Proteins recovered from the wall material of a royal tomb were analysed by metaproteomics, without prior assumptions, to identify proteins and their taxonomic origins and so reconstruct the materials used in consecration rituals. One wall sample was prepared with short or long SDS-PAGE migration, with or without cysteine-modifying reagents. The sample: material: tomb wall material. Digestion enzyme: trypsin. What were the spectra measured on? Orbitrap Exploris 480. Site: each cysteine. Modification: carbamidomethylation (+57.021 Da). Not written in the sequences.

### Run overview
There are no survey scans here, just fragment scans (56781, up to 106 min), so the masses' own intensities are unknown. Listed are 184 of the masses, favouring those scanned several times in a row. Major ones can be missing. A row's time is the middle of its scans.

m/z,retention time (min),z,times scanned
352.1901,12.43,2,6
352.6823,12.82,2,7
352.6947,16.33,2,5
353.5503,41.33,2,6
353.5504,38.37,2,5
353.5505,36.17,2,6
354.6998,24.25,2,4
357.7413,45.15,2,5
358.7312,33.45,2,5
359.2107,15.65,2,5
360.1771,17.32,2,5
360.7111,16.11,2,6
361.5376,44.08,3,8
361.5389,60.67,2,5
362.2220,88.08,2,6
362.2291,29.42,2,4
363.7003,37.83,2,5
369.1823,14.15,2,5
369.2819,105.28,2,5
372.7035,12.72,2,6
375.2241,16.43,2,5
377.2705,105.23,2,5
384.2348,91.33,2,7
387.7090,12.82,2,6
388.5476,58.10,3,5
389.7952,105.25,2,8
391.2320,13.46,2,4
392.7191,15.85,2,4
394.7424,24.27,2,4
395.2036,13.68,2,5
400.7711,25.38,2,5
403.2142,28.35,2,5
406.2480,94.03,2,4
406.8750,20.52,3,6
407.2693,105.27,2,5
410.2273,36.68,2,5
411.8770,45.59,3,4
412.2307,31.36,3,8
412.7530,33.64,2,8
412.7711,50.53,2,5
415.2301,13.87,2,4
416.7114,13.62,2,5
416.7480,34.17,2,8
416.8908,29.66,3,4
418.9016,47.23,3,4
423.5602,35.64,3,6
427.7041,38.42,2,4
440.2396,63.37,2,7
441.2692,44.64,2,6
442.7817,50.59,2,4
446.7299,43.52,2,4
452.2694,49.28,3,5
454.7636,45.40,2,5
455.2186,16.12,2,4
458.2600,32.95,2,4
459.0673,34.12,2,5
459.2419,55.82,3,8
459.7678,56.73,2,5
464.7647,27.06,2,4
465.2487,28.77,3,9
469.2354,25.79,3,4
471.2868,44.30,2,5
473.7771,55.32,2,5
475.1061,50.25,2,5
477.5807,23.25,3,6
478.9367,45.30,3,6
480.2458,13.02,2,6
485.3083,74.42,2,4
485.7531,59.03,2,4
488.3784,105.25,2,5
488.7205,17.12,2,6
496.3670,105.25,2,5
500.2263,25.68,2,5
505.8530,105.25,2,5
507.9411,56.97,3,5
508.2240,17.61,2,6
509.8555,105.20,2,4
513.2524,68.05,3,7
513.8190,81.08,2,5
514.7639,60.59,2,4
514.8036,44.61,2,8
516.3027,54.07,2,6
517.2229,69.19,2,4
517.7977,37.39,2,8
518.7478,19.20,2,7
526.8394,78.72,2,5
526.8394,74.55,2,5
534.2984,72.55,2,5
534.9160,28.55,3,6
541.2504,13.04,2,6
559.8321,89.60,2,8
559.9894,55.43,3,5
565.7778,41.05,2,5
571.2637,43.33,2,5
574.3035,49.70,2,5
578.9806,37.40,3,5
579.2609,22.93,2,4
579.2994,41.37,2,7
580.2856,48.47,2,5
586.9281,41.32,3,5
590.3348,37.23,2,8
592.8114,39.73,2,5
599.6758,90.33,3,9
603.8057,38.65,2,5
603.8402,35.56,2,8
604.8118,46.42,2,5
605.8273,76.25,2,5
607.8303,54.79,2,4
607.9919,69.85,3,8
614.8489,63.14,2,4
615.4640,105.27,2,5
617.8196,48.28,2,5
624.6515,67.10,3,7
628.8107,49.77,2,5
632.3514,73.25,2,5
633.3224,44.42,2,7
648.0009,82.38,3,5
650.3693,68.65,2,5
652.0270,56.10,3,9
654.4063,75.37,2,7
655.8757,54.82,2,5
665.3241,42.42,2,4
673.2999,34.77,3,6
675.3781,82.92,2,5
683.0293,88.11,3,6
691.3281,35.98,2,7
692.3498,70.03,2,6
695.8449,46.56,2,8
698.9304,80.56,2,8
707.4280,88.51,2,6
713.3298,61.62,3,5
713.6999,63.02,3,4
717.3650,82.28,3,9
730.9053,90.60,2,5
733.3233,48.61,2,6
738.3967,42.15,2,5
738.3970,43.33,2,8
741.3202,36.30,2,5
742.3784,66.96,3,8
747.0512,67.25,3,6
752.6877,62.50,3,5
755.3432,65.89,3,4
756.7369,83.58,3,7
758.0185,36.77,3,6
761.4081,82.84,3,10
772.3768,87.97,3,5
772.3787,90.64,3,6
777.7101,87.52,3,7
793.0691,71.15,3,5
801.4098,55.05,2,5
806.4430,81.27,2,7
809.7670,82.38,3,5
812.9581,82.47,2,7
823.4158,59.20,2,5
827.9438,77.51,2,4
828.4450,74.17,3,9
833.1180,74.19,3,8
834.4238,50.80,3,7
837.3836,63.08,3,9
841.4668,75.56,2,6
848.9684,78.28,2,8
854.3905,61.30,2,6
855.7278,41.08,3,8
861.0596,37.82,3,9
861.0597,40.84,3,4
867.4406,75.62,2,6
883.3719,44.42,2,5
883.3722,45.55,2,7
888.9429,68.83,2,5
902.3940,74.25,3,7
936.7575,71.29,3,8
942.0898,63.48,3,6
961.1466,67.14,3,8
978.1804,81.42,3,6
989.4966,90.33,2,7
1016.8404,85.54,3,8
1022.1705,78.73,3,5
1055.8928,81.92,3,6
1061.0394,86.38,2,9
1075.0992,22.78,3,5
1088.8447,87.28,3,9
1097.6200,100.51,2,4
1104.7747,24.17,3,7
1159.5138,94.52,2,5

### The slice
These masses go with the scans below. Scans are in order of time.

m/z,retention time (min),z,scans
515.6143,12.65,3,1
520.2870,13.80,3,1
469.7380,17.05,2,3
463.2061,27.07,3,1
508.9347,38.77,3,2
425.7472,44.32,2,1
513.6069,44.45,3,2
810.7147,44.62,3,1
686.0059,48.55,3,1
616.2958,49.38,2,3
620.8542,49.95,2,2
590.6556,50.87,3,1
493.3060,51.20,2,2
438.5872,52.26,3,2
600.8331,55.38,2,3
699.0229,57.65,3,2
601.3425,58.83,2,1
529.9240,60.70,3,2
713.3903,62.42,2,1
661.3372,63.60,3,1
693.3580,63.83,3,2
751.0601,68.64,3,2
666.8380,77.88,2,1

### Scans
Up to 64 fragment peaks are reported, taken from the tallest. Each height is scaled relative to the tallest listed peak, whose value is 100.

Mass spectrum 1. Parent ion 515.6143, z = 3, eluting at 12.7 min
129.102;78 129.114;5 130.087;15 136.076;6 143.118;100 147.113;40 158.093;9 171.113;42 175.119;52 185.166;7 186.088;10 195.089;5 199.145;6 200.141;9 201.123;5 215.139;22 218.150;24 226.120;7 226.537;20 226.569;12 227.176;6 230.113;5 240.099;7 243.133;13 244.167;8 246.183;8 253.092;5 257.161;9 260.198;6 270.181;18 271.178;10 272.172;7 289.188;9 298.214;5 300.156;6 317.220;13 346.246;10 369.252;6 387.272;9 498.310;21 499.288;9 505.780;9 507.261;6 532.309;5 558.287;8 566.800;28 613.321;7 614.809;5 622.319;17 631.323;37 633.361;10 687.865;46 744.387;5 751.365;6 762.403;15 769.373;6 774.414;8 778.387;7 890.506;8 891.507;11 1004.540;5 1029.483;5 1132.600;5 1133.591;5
Assigned peaks: 147.113 (y1+ +K), 218.150 (y2+ +A), 346.246 (y3+ +K), 532.309 (y5+ +AD), 633.361 (y6+ +T), 762.403 (y7+ +E), 890.506 (y8+ +K), 1004.540 (y9+ +N), 1132.600 (y11+ +GA), 566.800 (y11++), 631.323 (y12++ +E), 687.865 (y13++ +L), 171.113 (b2+ +AV), 507.261 (b10++), 129.102 (y1-H2O+), 130.087 (y1-NH3+), 200.141 (y2-H2O+), 201.123 (y2-NH3+), 744.387 (y7-H2O+), 558.287 (y11-NH3++), 622.319 (y12-H2O++), 143.118 (a2+), 158.093 (internal AN-CO), 186.088 (internal AN), 215.139 (internal LE-CO), 243.133 (internal LE), 300.156 (internal LEG)
Candidate sequences:
1. AVLEGANKETADKAK (secure)

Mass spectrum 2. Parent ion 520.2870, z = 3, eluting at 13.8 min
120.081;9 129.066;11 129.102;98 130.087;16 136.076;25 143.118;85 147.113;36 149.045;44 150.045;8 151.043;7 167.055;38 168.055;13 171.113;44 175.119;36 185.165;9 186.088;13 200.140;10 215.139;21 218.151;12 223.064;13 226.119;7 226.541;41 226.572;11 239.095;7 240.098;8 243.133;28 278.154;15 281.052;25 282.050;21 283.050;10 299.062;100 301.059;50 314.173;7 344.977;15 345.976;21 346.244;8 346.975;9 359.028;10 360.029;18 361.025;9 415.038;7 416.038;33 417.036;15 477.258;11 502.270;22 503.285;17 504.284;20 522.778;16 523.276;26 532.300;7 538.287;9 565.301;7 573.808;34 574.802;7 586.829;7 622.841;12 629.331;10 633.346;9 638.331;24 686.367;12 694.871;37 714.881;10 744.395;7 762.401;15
Relative to scan 1, the neutral mass is about 14.02 Da heavier. Recurring here: scan 1's b2+, y1+, y2+, y3+, y5+, y6+ and y7+. Moved by the same mass, divided by the ion's charge: scan 1's y11++ to 573.808, y12++ to 638.331, y13++ to 694.871.
Assigned peaks: 147.113 (y1+ +K), 218.151 (y2+ +A), 346.244 (y3+ +K), 532.300 (y5+ +AD), 633.346 (y6+ +T), 762.401 (y7+ +E), 573.808 (y11++), 638.331 (y12++ +E), 694.871 (y13++ +L), 744.395 (y14++ +V), 171.113 (b2+ +AV), 129.102 (y1-H2O+), 130.087 (y1-NH3+), 200.140 (y2-H2O+), 565.301 (y11-NH3++), 629.331 (y12-H2O++), 686.367 (y13-NH3++), 143.118 (a2+)
Candidate sequences:
1. AVLEGANK(+14.02)ETADKAK (uncertain)
2. AVLE(+14.02)GANKETADKAK (outside chance)
The doubt is over which residue is modified.

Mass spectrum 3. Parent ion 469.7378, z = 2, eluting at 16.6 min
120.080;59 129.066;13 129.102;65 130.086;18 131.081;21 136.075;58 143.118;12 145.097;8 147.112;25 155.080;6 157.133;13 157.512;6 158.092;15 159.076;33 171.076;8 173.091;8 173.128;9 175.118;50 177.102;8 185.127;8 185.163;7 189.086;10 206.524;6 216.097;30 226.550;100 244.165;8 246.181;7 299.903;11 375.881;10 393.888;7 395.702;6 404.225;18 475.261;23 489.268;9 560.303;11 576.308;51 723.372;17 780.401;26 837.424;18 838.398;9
Assigned peaks: 175.118 (y1+ +R), 404.225 (y4+ +GTA), 475.261 (y5+ +A), 576.308 (y6+ +T), 723.372 (y7+ +F), 780.401 (y8+ +G), 837.424 (y9+ +G), 159.076 (b2+ +TG), 216.097 (b3+ +G), 158.092 (y1-NH3+), 131.081 (a2+), 129.066 (internal AG), 145.097 (internal TA-CO), 155.080 (internal TA-H2O), 173.091 (internal TA), 120.080 (Imm-F)
Candidate sequences:
1. TGGFTAGTAR (secure)

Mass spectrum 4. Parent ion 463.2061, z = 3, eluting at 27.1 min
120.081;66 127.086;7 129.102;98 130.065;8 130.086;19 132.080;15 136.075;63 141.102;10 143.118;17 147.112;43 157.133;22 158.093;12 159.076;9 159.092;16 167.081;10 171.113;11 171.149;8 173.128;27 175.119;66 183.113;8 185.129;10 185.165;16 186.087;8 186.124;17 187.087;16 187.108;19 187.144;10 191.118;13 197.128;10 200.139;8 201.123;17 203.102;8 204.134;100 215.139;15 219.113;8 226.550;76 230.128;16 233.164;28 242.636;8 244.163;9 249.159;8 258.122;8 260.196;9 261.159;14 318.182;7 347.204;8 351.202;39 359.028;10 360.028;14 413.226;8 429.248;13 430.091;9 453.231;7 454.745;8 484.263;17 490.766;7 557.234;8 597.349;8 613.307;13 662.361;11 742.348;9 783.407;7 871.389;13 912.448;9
Assigned peaks: 175.119 (y1+ +R), 413.226 (y3+ +TH), 484.263 (y4+ +A), 242.636 (y4++), 613.307 (y5+ +E), 742.348 (y6+ +E), 871.389 (y7+ +E), 258.122 (b2+ +AW), 158.093 (y1-NH3+), 557.234 (y9-NH3++), 230.128 (a2+), 159.092 (Imm-W)
Candidate sequences:
1. AWQMEEEATHR (secure)

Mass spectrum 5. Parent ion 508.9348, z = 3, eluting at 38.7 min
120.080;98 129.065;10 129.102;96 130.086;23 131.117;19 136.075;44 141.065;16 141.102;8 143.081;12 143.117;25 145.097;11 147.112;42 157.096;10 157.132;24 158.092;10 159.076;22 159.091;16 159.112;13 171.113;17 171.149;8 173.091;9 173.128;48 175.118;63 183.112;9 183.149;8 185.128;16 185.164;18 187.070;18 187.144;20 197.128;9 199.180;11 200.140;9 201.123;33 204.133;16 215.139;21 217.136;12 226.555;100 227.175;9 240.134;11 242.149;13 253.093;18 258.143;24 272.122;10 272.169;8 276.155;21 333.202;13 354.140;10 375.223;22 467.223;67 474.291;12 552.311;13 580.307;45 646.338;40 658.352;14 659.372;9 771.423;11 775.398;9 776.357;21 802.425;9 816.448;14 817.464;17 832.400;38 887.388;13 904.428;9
Assigned peaks: 147.112 (y1+ +K), 276.155 (y2+ +E), 375.223 (y3+ +V), 474.291 (y4+ +V), 646.338 (y6+ +GD), 832.400 (y8+ +GE), 215.139 (b2+ +IT), 467.223 (b4+ +HD), 580.307 (b5+ +L), 129.102 (y1-H2O+), 130.086 (y1-NH3+), 258.143 (y2-H2O+), 197.128 (b2-H2O+), 187.144 (a2+), 552.311 (a5+), 272.122 (internal GDV), 354.140 (internal THD)
Candidate sequences:
1. ITHDLIGEGDVVEK (secure)

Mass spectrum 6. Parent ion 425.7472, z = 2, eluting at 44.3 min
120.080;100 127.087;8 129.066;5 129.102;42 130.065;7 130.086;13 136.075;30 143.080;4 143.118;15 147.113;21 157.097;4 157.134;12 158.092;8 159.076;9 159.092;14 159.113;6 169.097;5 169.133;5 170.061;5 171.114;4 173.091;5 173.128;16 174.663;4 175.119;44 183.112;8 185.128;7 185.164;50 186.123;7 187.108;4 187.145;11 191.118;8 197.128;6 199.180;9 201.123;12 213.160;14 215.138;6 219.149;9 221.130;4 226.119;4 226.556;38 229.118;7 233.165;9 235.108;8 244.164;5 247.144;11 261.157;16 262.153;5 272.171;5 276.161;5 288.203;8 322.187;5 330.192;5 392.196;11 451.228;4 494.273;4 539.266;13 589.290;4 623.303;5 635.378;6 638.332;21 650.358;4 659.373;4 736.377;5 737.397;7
Assigned peaks: 147.113 (y1+ +K), 261.157 (y2+ +N), 392.196 (y3+ +M), 539.266 (y4+ +F), 638.332 (y5+ +V), 737.397 (y6+ +V), 213.160 (b2+ +LV), 129.102 (y1-H2O+), 130.086 (y1-NH3+), 185.164 (a2+), 120.080 (Imm-F)
Candidate sequences:
1. LVVFMNK (probable)

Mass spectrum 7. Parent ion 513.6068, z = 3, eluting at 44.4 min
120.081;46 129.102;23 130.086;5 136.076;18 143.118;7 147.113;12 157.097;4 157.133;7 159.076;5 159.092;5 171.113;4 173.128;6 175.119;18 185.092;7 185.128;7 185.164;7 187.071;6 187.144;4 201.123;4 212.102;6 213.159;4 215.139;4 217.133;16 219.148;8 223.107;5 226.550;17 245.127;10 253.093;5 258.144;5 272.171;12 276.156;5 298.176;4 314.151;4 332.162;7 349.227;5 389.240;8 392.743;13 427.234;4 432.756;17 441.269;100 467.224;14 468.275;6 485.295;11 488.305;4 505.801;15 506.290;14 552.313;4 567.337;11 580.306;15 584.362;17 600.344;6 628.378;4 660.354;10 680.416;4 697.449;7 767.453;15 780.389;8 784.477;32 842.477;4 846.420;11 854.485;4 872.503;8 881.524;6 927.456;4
Assigned peaks: no ion series assigned
Candidate sequences: no peptide assigned

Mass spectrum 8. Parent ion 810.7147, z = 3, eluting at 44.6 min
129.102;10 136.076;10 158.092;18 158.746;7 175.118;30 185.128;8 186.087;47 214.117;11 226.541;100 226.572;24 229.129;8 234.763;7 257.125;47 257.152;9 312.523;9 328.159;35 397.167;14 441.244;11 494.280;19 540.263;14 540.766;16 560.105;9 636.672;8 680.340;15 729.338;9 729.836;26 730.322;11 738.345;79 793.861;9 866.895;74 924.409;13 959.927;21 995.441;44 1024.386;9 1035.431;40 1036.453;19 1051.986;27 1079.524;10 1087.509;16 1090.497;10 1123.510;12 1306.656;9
Assigned peaks: 175.118 (y1+ +R), 494.280 (y3+ +YR), 680.340 (y5+ +AD), 1079.524 (y9+), 540.263 (y9++), 738.345 (y13++), 866.895 (y16++ +GAE), 924.409 (y17++ +D), 959.927 (y18++ +A), 995.441 (y19++ +A), 1051.986 (y20++ +L), 1087.509 (y21++ +A), 186.087 (b2+ +NA), 257.125 (b3+ +A), 328.159 (b4+ +A), 441.244 (b5+ +L), 729.338 (y13-H2O++), 729.836 (y13-NH3++), 793.861 (y14-H2O++), 158.092 (a2+), 229.129 (a3+), 185.128 (internal AL), 214.117 (internal AAA), 136.076 (Imm-Y), 540.766 (y9++ isotope)
Candidate sequences:
1. NAAALAADGAEPPSDLNGDADYRR (secure)

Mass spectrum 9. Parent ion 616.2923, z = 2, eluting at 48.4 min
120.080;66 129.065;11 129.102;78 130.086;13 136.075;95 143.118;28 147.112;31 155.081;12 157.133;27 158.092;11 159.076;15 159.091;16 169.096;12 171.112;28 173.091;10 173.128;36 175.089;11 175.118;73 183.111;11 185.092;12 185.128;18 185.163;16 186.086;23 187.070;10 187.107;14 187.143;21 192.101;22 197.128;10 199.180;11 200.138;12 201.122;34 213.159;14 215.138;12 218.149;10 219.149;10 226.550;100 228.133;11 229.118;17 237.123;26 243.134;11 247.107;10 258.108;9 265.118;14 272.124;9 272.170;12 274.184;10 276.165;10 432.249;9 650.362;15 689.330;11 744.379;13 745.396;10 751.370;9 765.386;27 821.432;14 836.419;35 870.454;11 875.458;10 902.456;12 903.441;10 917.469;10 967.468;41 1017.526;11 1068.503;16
Assigned peaks: 175.118 (y1+ +R), 650.362 (y5+), 765.386 (y6+ +D), 836.419 (y7+ +A), 967.468 (y8+ +M), 1068.503 (y9+ +T), 265.118 (b2+ +YT), 158.092 (y1-NH3+), 247.107 (b2-H2O+), 237.123 (a2+), 136.075 (Imm-Y)
Candidate sequences:
1. YTMADQLAYR (secure)

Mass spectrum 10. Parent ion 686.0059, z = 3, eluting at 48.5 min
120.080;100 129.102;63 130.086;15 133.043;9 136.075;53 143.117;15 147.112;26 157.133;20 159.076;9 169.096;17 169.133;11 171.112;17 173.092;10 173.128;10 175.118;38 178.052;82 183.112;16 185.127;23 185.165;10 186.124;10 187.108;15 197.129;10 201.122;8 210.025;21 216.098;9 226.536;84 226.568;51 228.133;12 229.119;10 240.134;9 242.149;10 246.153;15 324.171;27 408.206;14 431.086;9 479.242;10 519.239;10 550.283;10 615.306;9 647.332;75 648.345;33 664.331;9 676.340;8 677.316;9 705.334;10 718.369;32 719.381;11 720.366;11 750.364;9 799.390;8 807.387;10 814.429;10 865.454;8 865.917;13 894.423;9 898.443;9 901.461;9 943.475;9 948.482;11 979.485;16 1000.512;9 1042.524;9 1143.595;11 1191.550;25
Assigned peaks: 147.112 (y1+ +K), 408.206 (y4+ +SSS), 479.242 (y5+ +A), 550.283 (y6+ +A), 647.332 (y7+ +P), 324.171 (y7++), 718.369 (y8+ +A), 979.485 (y11+ +GGF), 948.482 (b10+), 1191.550 (b13+ +EGG), 705.334 (b15++ +FA), 129.102 (y1-H2O+), 130.086 (y1-NH3+), 183.112 (b2-NH3+), 240.134 (b3-NH3+), 120.080 (b3-H2O++), 242.149 (internal ALG)
Candidate sequences:
1. KAGFSTALGDEGGFAPAASSSK (probable)

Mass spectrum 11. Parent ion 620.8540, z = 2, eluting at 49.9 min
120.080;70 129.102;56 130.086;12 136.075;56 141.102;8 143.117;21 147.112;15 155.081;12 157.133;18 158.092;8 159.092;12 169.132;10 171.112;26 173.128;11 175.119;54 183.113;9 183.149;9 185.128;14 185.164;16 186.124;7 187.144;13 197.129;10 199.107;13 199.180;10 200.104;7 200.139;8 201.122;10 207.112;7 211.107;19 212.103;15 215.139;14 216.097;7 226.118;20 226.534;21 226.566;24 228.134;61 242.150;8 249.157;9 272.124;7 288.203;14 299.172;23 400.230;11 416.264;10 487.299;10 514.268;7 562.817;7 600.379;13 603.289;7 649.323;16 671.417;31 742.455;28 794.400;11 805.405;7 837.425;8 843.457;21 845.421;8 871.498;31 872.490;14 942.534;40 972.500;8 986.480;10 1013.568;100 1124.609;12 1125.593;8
Assigned peaks: 175.119 (y1+ +R), 288.203 (y2+ +I), 416.264 (y4+ +AG), 487.299 (y5+ +A), 600.379 (y6+ +L), 671.417 (y7+ +A), 742.455 (y8+ +A), 871.498 (y9+ +E), 942.534 (y10+ +A), 1013.568 (y11+ +A), 228.134 (b2+ +VQ), 299.172 (b3+ +A), 158.092 (y1-NH3+), 1124.609 (y12-NH3+), 211.107 (b2-NH3+), 200.139 (a2+), 200.104 (internal AAG), 242.150 (internal AGI), 272.124 (internal AAE)
Candidate sequences:
1. VQAAEAALAAGIR (secure)

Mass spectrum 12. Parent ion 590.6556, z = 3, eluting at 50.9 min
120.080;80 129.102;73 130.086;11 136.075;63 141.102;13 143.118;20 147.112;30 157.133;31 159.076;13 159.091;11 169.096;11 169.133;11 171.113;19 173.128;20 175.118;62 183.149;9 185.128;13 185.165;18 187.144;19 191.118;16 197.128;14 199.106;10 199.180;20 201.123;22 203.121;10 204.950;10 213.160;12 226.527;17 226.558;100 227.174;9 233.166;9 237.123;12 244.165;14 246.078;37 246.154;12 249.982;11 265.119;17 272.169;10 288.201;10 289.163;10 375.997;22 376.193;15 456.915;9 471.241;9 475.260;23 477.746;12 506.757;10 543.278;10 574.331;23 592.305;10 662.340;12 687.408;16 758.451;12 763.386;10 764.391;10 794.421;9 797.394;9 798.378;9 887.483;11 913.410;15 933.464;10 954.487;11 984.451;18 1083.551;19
Assigned peaks: 175.118 (y1+ +R), 289.163 (y3+ +GG), 376.193 (y4+ +S), 475.260 (y5+ +V), 574.331 (y6+ +V), 687.408 (y7+ +I), 758.451 (y8+ +A), 159.076 (b2+ +AS), 471.241 (b9++), 506.757 (b10++ +A), 1083.551 (b11+ +A), 794.421 (b8-H2O+)
Candidate sequences:
1. ASGRPELTEAAIVVSGGR (secure)

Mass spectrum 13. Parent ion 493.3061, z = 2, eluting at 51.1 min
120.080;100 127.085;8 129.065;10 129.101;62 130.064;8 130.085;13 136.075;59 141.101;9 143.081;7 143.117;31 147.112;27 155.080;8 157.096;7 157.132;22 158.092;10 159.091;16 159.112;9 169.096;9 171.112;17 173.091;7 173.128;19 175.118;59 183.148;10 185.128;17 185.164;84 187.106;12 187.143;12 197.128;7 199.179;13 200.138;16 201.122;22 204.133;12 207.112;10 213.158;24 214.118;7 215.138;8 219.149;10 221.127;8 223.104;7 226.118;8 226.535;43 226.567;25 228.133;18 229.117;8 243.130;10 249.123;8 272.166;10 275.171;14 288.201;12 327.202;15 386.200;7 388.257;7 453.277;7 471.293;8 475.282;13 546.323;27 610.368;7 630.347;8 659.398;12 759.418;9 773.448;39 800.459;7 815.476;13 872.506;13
Assigned peaks: 147.112 (y1+ +K), 204.133 (y2+ +G), 275.171 (y3+ +A), 388.257 (y4+ +I), 475.282 (y5+ +S), 546.323 (y6+ +A), 659.398 (y7+ +I), 773.448 (y8+ +N), 872.506 (y9+ +V), 213.158 (b2+ +IV), 327.202 (b3+ +N), 129.101 (y1-H2O+), 130.085 (y1-NH3+), 187.106 (y2-NH3+), 185.164 (a2+), 386.200 (internal NIAS)
Candidate sequences:
1. IVNIASIAGK (secure)

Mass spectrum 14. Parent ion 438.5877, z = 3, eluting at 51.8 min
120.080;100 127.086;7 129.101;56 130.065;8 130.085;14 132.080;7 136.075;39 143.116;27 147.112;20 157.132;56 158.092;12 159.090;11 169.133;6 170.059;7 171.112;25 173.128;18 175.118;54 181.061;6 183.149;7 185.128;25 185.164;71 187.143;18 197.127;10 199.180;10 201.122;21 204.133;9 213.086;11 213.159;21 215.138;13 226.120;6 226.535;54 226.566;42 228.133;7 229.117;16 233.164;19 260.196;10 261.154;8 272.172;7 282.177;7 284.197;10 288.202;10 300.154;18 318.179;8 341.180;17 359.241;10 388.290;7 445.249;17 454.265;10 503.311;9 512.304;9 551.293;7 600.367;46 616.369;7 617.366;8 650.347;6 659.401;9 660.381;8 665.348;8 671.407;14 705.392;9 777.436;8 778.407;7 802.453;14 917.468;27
Assigned peaks: 147.112 (y1+ +K), 260.196 (y2+ +L), 388.290 (y3+ +K), 503.311 (y4+ +D), 600.367 (y5+ +P), 671.407 (y6+ +A), 802.453 (y7+ +M), 917.468 (y8+ +D), 551.293 (y10++ +AL), 213.159 (b2+ +VI), 284.197 (b3+ +A), 512.304 (b5+ +LD), 129.101 (y1-H2O+), 130.085 (y1-NH3+), 185.164 (a2+), 300.154 (internal ALD), 341.180 (internal PDK), 454.265 (internal PDKL)
Candidate sequences:
1. VIALDMAPDKLK (secure)

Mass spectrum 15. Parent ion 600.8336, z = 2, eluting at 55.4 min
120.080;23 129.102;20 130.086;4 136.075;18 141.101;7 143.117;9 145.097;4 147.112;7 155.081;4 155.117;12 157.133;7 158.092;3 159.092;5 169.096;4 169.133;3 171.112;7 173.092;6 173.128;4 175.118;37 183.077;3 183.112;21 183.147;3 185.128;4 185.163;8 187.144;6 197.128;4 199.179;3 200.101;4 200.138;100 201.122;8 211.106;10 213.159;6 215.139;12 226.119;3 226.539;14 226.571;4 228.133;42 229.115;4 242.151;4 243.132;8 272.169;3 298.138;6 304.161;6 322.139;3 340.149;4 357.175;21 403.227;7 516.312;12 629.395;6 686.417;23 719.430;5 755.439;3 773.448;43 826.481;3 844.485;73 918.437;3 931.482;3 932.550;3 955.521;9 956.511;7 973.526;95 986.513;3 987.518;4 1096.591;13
Assigned peaks: 175.118 (y1+ +R), 304.161 (y2+ +E), 403.227 (y3+ +V), 516.312 (y4+ +L), 629.395 (y5+ +L), 686.417 (y6+ +G), 773.448 (y7+ +S), 844.485 (y8+ +A), 973.526 (y9+ +E), 228.133 (b2+ +NL), 357.175 (b3+ +E), 158.092 (y1-NH3+), 755.439 (y7-H2O+), 826.481 (y8-H2O+), 955.521 (y9-H2O+), 211.106 (b2-NH3+), 340.149 (b3-NH3+), 200.138 (a2+), 143.117 (internal GL-CO), 171.112 (internal GL), 185.163 (internal LV-CO), 201.122 (internal VE-CO), 213.159 (internal LV), 215.139 (internal LE-CO), 229.115 (internal VE), 243.132 (internal LE)
Candidate sequences:
1. NLEASGLLVER (secure)

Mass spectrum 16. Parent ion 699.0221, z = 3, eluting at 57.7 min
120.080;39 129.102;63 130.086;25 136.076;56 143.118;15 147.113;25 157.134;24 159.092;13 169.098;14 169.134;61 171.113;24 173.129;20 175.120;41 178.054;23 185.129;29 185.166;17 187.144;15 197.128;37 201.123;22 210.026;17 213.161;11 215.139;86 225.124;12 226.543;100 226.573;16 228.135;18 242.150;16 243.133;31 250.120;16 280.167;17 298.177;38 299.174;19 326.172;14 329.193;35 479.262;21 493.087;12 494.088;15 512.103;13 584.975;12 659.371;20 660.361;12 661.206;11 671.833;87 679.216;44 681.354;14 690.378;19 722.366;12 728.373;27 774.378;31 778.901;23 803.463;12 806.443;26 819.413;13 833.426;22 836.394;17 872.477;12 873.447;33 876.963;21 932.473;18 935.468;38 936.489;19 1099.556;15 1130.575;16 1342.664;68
Assigned peaks: 147.113 (y1+ +K), 836.394 (y7+), 935.468 (y8+ +V), 479.262 (b4+), 833.426 (b7+ +PEQ), 932.473 (b8+ +V), 129.102 (y1-H2O+), 130.086 (y1-NH3+)
Candidate sequences:
1. HVEIPEQVVQVNDDVM(+15.99)VK with an M+1 precursor (uncertain)

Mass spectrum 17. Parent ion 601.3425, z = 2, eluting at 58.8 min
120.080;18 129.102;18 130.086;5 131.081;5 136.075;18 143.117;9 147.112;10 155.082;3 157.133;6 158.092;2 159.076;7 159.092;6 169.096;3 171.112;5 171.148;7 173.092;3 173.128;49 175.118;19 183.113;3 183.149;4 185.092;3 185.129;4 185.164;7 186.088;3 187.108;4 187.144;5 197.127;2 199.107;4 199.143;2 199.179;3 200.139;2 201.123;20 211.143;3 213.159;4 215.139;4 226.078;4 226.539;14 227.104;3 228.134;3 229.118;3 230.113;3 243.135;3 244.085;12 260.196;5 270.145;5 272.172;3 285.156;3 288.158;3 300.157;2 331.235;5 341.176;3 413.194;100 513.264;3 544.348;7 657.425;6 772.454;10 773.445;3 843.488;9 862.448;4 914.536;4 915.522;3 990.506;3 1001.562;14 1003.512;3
Assigned peaks: 147.112 (y1+ +K), 260.196 (y2+ +I), 331.235 (y3+ +A), 544.348 (y6+ +GGV), 657.425 (y7+ +L), 772.454 (y8+ +D), 843.488 (y9+ +A), 914.536 (y10+ +A), 1001.562 (y11+ +S), 201.123 (b2+ +SL), 288.158 (b3+ +S), 129.102 (y1-H2O+), 130.086 (y1-NH3+), 183.113 (b2-H2O+), 270.145 (b3-H2O+), 341.176 (b4-H2O+), 173.128 (a2+), 228.134 (internal LGG), 230.113 (internal SAA), 285.156 (internal GGVA), 300.157 (internal ADL)
Candidate sequences:
1. SLSAADLGGVAIK (secure)

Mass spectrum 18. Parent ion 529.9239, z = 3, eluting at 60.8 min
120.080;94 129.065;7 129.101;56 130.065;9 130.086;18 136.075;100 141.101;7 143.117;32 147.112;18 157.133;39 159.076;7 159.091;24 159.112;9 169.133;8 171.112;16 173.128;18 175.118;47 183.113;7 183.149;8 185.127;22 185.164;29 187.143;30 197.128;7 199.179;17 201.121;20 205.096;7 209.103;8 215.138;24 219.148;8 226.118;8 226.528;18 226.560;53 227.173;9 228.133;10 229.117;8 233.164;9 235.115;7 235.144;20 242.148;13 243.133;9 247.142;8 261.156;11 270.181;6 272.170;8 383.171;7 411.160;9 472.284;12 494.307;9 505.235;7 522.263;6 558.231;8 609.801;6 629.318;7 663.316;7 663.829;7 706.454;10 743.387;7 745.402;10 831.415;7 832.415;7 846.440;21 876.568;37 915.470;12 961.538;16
Assigned peaks: 147.112 (y1+ +K), 261.156 (y2+ +N), 522.263 (y4+ +FN), 915.470 (y7+ +FVF), 663.316 (y11++), 129.101 (y1-H2O+), 130.086 (y1-NH3+), 505.235 (y4-NH3+), 235.144 (a2+), 411.160 (internal SDAH), 120.080 (Imm-F), 136.075 (Imm-Y)
Candidate sequences:
1. VYSDAHFVFFNNK (probable)

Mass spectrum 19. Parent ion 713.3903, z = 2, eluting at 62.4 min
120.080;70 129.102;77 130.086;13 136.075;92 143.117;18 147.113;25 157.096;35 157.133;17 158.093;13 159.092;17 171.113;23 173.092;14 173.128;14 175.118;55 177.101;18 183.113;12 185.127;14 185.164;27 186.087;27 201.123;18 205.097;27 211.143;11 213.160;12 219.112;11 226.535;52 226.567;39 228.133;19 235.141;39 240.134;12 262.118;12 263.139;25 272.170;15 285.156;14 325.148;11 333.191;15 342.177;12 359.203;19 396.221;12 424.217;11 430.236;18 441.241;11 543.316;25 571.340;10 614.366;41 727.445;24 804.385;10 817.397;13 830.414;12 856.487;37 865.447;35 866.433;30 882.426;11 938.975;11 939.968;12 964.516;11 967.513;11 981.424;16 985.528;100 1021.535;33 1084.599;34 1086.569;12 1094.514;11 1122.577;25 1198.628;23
Assigned peaks: 175.118 (y1+ +R), 272.170 (y2+ +P), 359.203 (y3+ +S), 430.236 (y4+ +A), 543.316 (y5+ +L), 614.366 (y6+ +A), 727.445 (y7+ +I), 856.487 (y8+ +E), 985.528 (y9+ +E), 1084.599 (y10+ +V), 1198.628 (y11+ +N), 157.096 (b2+ +GV), 228.133 (b3+ +A), 342.177 (b4+ +N), 441.241 (b5+ +V), 158.093 (y1-NH3+), 967.513 (y9-H2O+), 325.148 (b4-NH3+), 424.217 (b5-NH3+), 865.447 (b9-H2O+), 866.433 (b9-NH3+), 129.102 (a2+), 143.117 (internal VA-CO), 157.133 (internal IA-CO), 171.113 (internal VA), 185.127 (internal IA), 186.087 (internal AN), 285.156 (internal VAN)
Candidate sequences:
1. GVANVEEIALASPR (secure)

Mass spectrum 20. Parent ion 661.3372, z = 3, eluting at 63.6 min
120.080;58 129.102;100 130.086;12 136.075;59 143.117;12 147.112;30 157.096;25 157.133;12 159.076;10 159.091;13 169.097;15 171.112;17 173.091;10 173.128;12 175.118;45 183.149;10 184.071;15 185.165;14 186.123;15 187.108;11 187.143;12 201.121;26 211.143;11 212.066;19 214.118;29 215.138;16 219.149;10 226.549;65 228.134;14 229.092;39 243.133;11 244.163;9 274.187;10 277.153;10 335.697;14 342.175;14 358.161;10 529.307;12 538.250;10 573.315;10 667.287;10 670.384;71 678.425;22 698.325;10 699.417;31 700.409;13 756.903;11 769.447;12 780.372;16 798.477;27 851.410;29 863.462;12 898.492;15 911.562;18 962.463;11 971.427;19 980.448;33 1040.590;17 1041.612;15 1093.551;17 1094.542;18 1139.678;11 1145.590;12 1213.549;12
Assigned peaks: 175.118 (y1+ +R), 274.187 (y2+ +V), 670.384 (y6+), 335.697 (y6++), 769.447 (y7+ +V), 898.492 (y8+ +E), 698.325 (b7+), 971.427 (b10+ +GTD), 1213.549 (b12+ +LE)
Candidate sequences:
1. MTHASVAGTDLEVPADLVR (probable)
Apparently also in the isolation window: NNLEALEDFEK/2 at m/z 661.32, with 147.112 (y1+), 229.092 (b2+), 342.175 (b3+), 538.250 (y4+), 667.287 (y5+), 780.372 (y6+), 851.410 (y7+), 980.448 (y8+)

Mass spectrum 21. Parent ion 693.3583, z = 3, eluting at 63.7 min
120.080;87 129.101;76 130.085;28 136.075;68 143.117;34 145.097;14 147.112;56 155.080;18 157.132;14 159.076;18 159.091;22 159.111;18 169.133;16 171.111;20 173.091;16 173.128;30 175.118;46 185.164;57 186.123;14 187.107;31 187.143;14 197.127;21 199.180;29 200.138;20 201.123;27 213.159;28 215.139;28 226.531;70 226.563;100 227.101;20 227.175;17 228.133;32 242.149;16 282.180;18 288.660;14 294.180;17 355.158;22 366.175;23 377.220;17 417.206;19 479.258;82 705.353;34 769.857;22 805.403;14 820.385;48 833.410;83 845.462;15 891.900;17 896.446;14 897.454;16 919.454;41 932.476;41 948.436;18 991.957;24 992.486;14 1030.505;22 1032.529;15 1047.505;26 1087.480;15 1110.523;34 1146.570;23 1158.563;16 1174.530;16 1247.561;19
Assigned peaks: 147.112 (y1+ +K), 377.220 (y3+ +MV), 820.385 (y7+), 919.454 (y8+ +V), 1047.505 (y9+ +Q), 1146.570 (y10+ +V), 366.175 (b3+ +HVE), 479.258 (b4+ +I), 288.660 (b5++ +P), 705.353 (b6+ +E), 833.410 (b7+ +Q), 417.206 (b7++), 932.476 (b8+ +V), 129.101 (y1-H2O+), 130.085 (y1-NH3+), 355.158 (internal PEQ)
Candidate sequences:
1. HVEIPEQVVQVNDDVMVK (secure)

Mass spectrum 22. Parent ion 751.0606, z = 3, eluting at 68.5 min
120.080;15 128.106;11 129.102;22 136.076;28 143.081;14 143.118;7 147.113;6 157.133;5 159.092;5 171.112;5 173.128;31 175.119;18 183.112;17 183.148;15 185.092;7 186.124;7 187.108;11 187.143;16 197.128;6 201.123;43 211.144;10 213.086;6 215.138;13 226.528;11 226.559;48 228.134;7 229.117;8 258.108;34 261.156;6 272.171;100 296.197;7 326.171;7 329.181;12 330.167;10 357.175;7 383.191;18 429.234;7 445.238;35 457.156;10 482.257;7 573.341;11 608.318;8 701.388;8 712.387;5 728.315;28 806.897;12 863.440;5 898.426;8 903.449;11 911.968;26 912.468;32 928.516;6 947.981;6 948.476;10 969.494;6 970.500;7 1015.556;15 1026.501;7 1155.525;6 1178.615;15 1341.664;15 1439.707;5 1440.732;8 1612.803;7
Assigned peaks: 147.113 (y1+ +K), 261.156 (y2+ +N), 445.238 (y4+ +PS), 573.341 (y5+ +K), 701.388 (y6+ +Q), 928.516 (y8+ +NI), 1015.556 (y9+ +S), 1178.615 (y10+ +Y), 1341.664 (y11+ +Y), 1440.732 (y12+ +V), 1612.803 (y14+ +GD), 806.897 (y14++), 863.440 (y15++ +L), 911.968 (y16++ +P), 969.494 (y17++ +D), 201.123 (b2+ +VT), 429.234 (b4+ +LD), 129.102 (y1-H2O+), 903.449 (y16-NH3++), 183.112 (b2-H2O+), 296.197 (b3-H2O+), 173.128 (a2+), 326.171 (internal LDP), 330.167 (internal TLD), 383.191 (internal DPLG), 482.257 (internal PLGDV), 136.076 (Imm-Y), 912.468 (y16++ isotope)
Candidate sequences:
1. VTLDPLGDVYYSNIQKPSNK (secure)

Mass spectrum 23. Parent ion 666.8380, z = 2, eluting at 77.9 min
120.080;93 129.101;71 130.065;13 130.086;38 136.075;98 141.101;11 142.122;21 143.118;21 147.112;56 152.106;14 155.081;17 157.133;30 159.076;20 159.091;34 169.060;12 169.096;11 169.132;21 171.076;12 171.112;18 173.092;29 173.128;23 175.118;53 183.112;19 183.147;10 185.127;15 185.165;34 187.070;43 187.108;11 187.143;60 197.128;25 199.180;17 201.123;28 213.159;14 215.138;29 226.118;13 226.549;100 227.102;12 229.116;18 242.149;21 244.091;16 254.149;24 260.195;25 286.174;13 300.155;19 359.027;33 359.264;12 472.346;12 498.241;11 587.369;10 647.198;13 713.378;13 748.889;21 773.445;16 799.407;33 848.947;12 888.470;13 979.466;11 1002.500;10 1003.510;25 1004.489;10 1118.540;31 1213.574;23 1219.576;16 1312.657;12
Assigned peaks: 147.112 (y1+ +K), 260.195 (y2+ +I), 359.264 (y3+ +V), 472.346 (y4+ +L), 587.369 (y5+ +D), 773.445 (y6+ +W), 888.470 (y7+ +D), 1003.510 (y8+ +D), 1118.540 (y9+ +D), 1219.576 (y10+ +T), 215.138 (b2+ +LT), 129.101 (y1-H2O+), 130.086 (y1-NH3+), 197.128 (b2-H2O+), 187.143 (a2+), 159.091 (Imm-W)
Candidate sequences:
1. LTDDDWDLVIK (secure)

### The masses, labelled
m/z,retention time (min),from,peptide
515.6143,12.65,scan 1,AVLEGANKETADKAK
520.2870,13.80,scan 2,AVLEGANK(+14.02)ETADKAK (uncertain)
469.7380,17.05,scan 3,TGGFTAGTAR
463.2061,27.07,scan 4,AWQMEEEATHR
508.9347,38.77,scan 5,ITHDLIGEGDVVEK
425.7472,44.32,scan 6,LVVFMNK
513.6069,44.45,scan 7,unknown
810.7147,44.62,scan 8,NAAALAADGAEPPSDLNGDADYRR
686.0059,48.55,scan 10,KAGFSTALGDEGGFAPAASSSK
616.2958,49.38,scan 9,YTMADQLAYR
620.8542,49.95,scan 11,VQAAEAALAAGIR
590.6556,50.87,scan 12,ASGRPELTEAAIVVSGGR
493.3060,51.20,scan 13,IVNIASIAGK
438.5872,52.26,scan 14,VIALDMAPDKLK
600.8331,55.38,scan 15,NLEASGLLVER
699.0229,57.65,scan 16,HVEIPEQVVQVNDDVM(+15.99)VK with an M+1 precursor (only a guess)
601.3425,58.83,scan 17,SLSAADLGGVAIK
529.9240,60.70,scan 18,VYSDAHFVFFNNK
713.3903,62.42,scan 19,GVANVEEIALASPR
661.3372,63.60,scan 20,MTHASVAGTDLEVPADLVR
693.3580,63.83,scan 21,HVEIPEQVVQVNDDVMVK
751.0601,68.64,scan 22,VTLDPLGDVYYSNIQKPSNK
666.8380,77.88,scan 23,LTDDDWDLVIK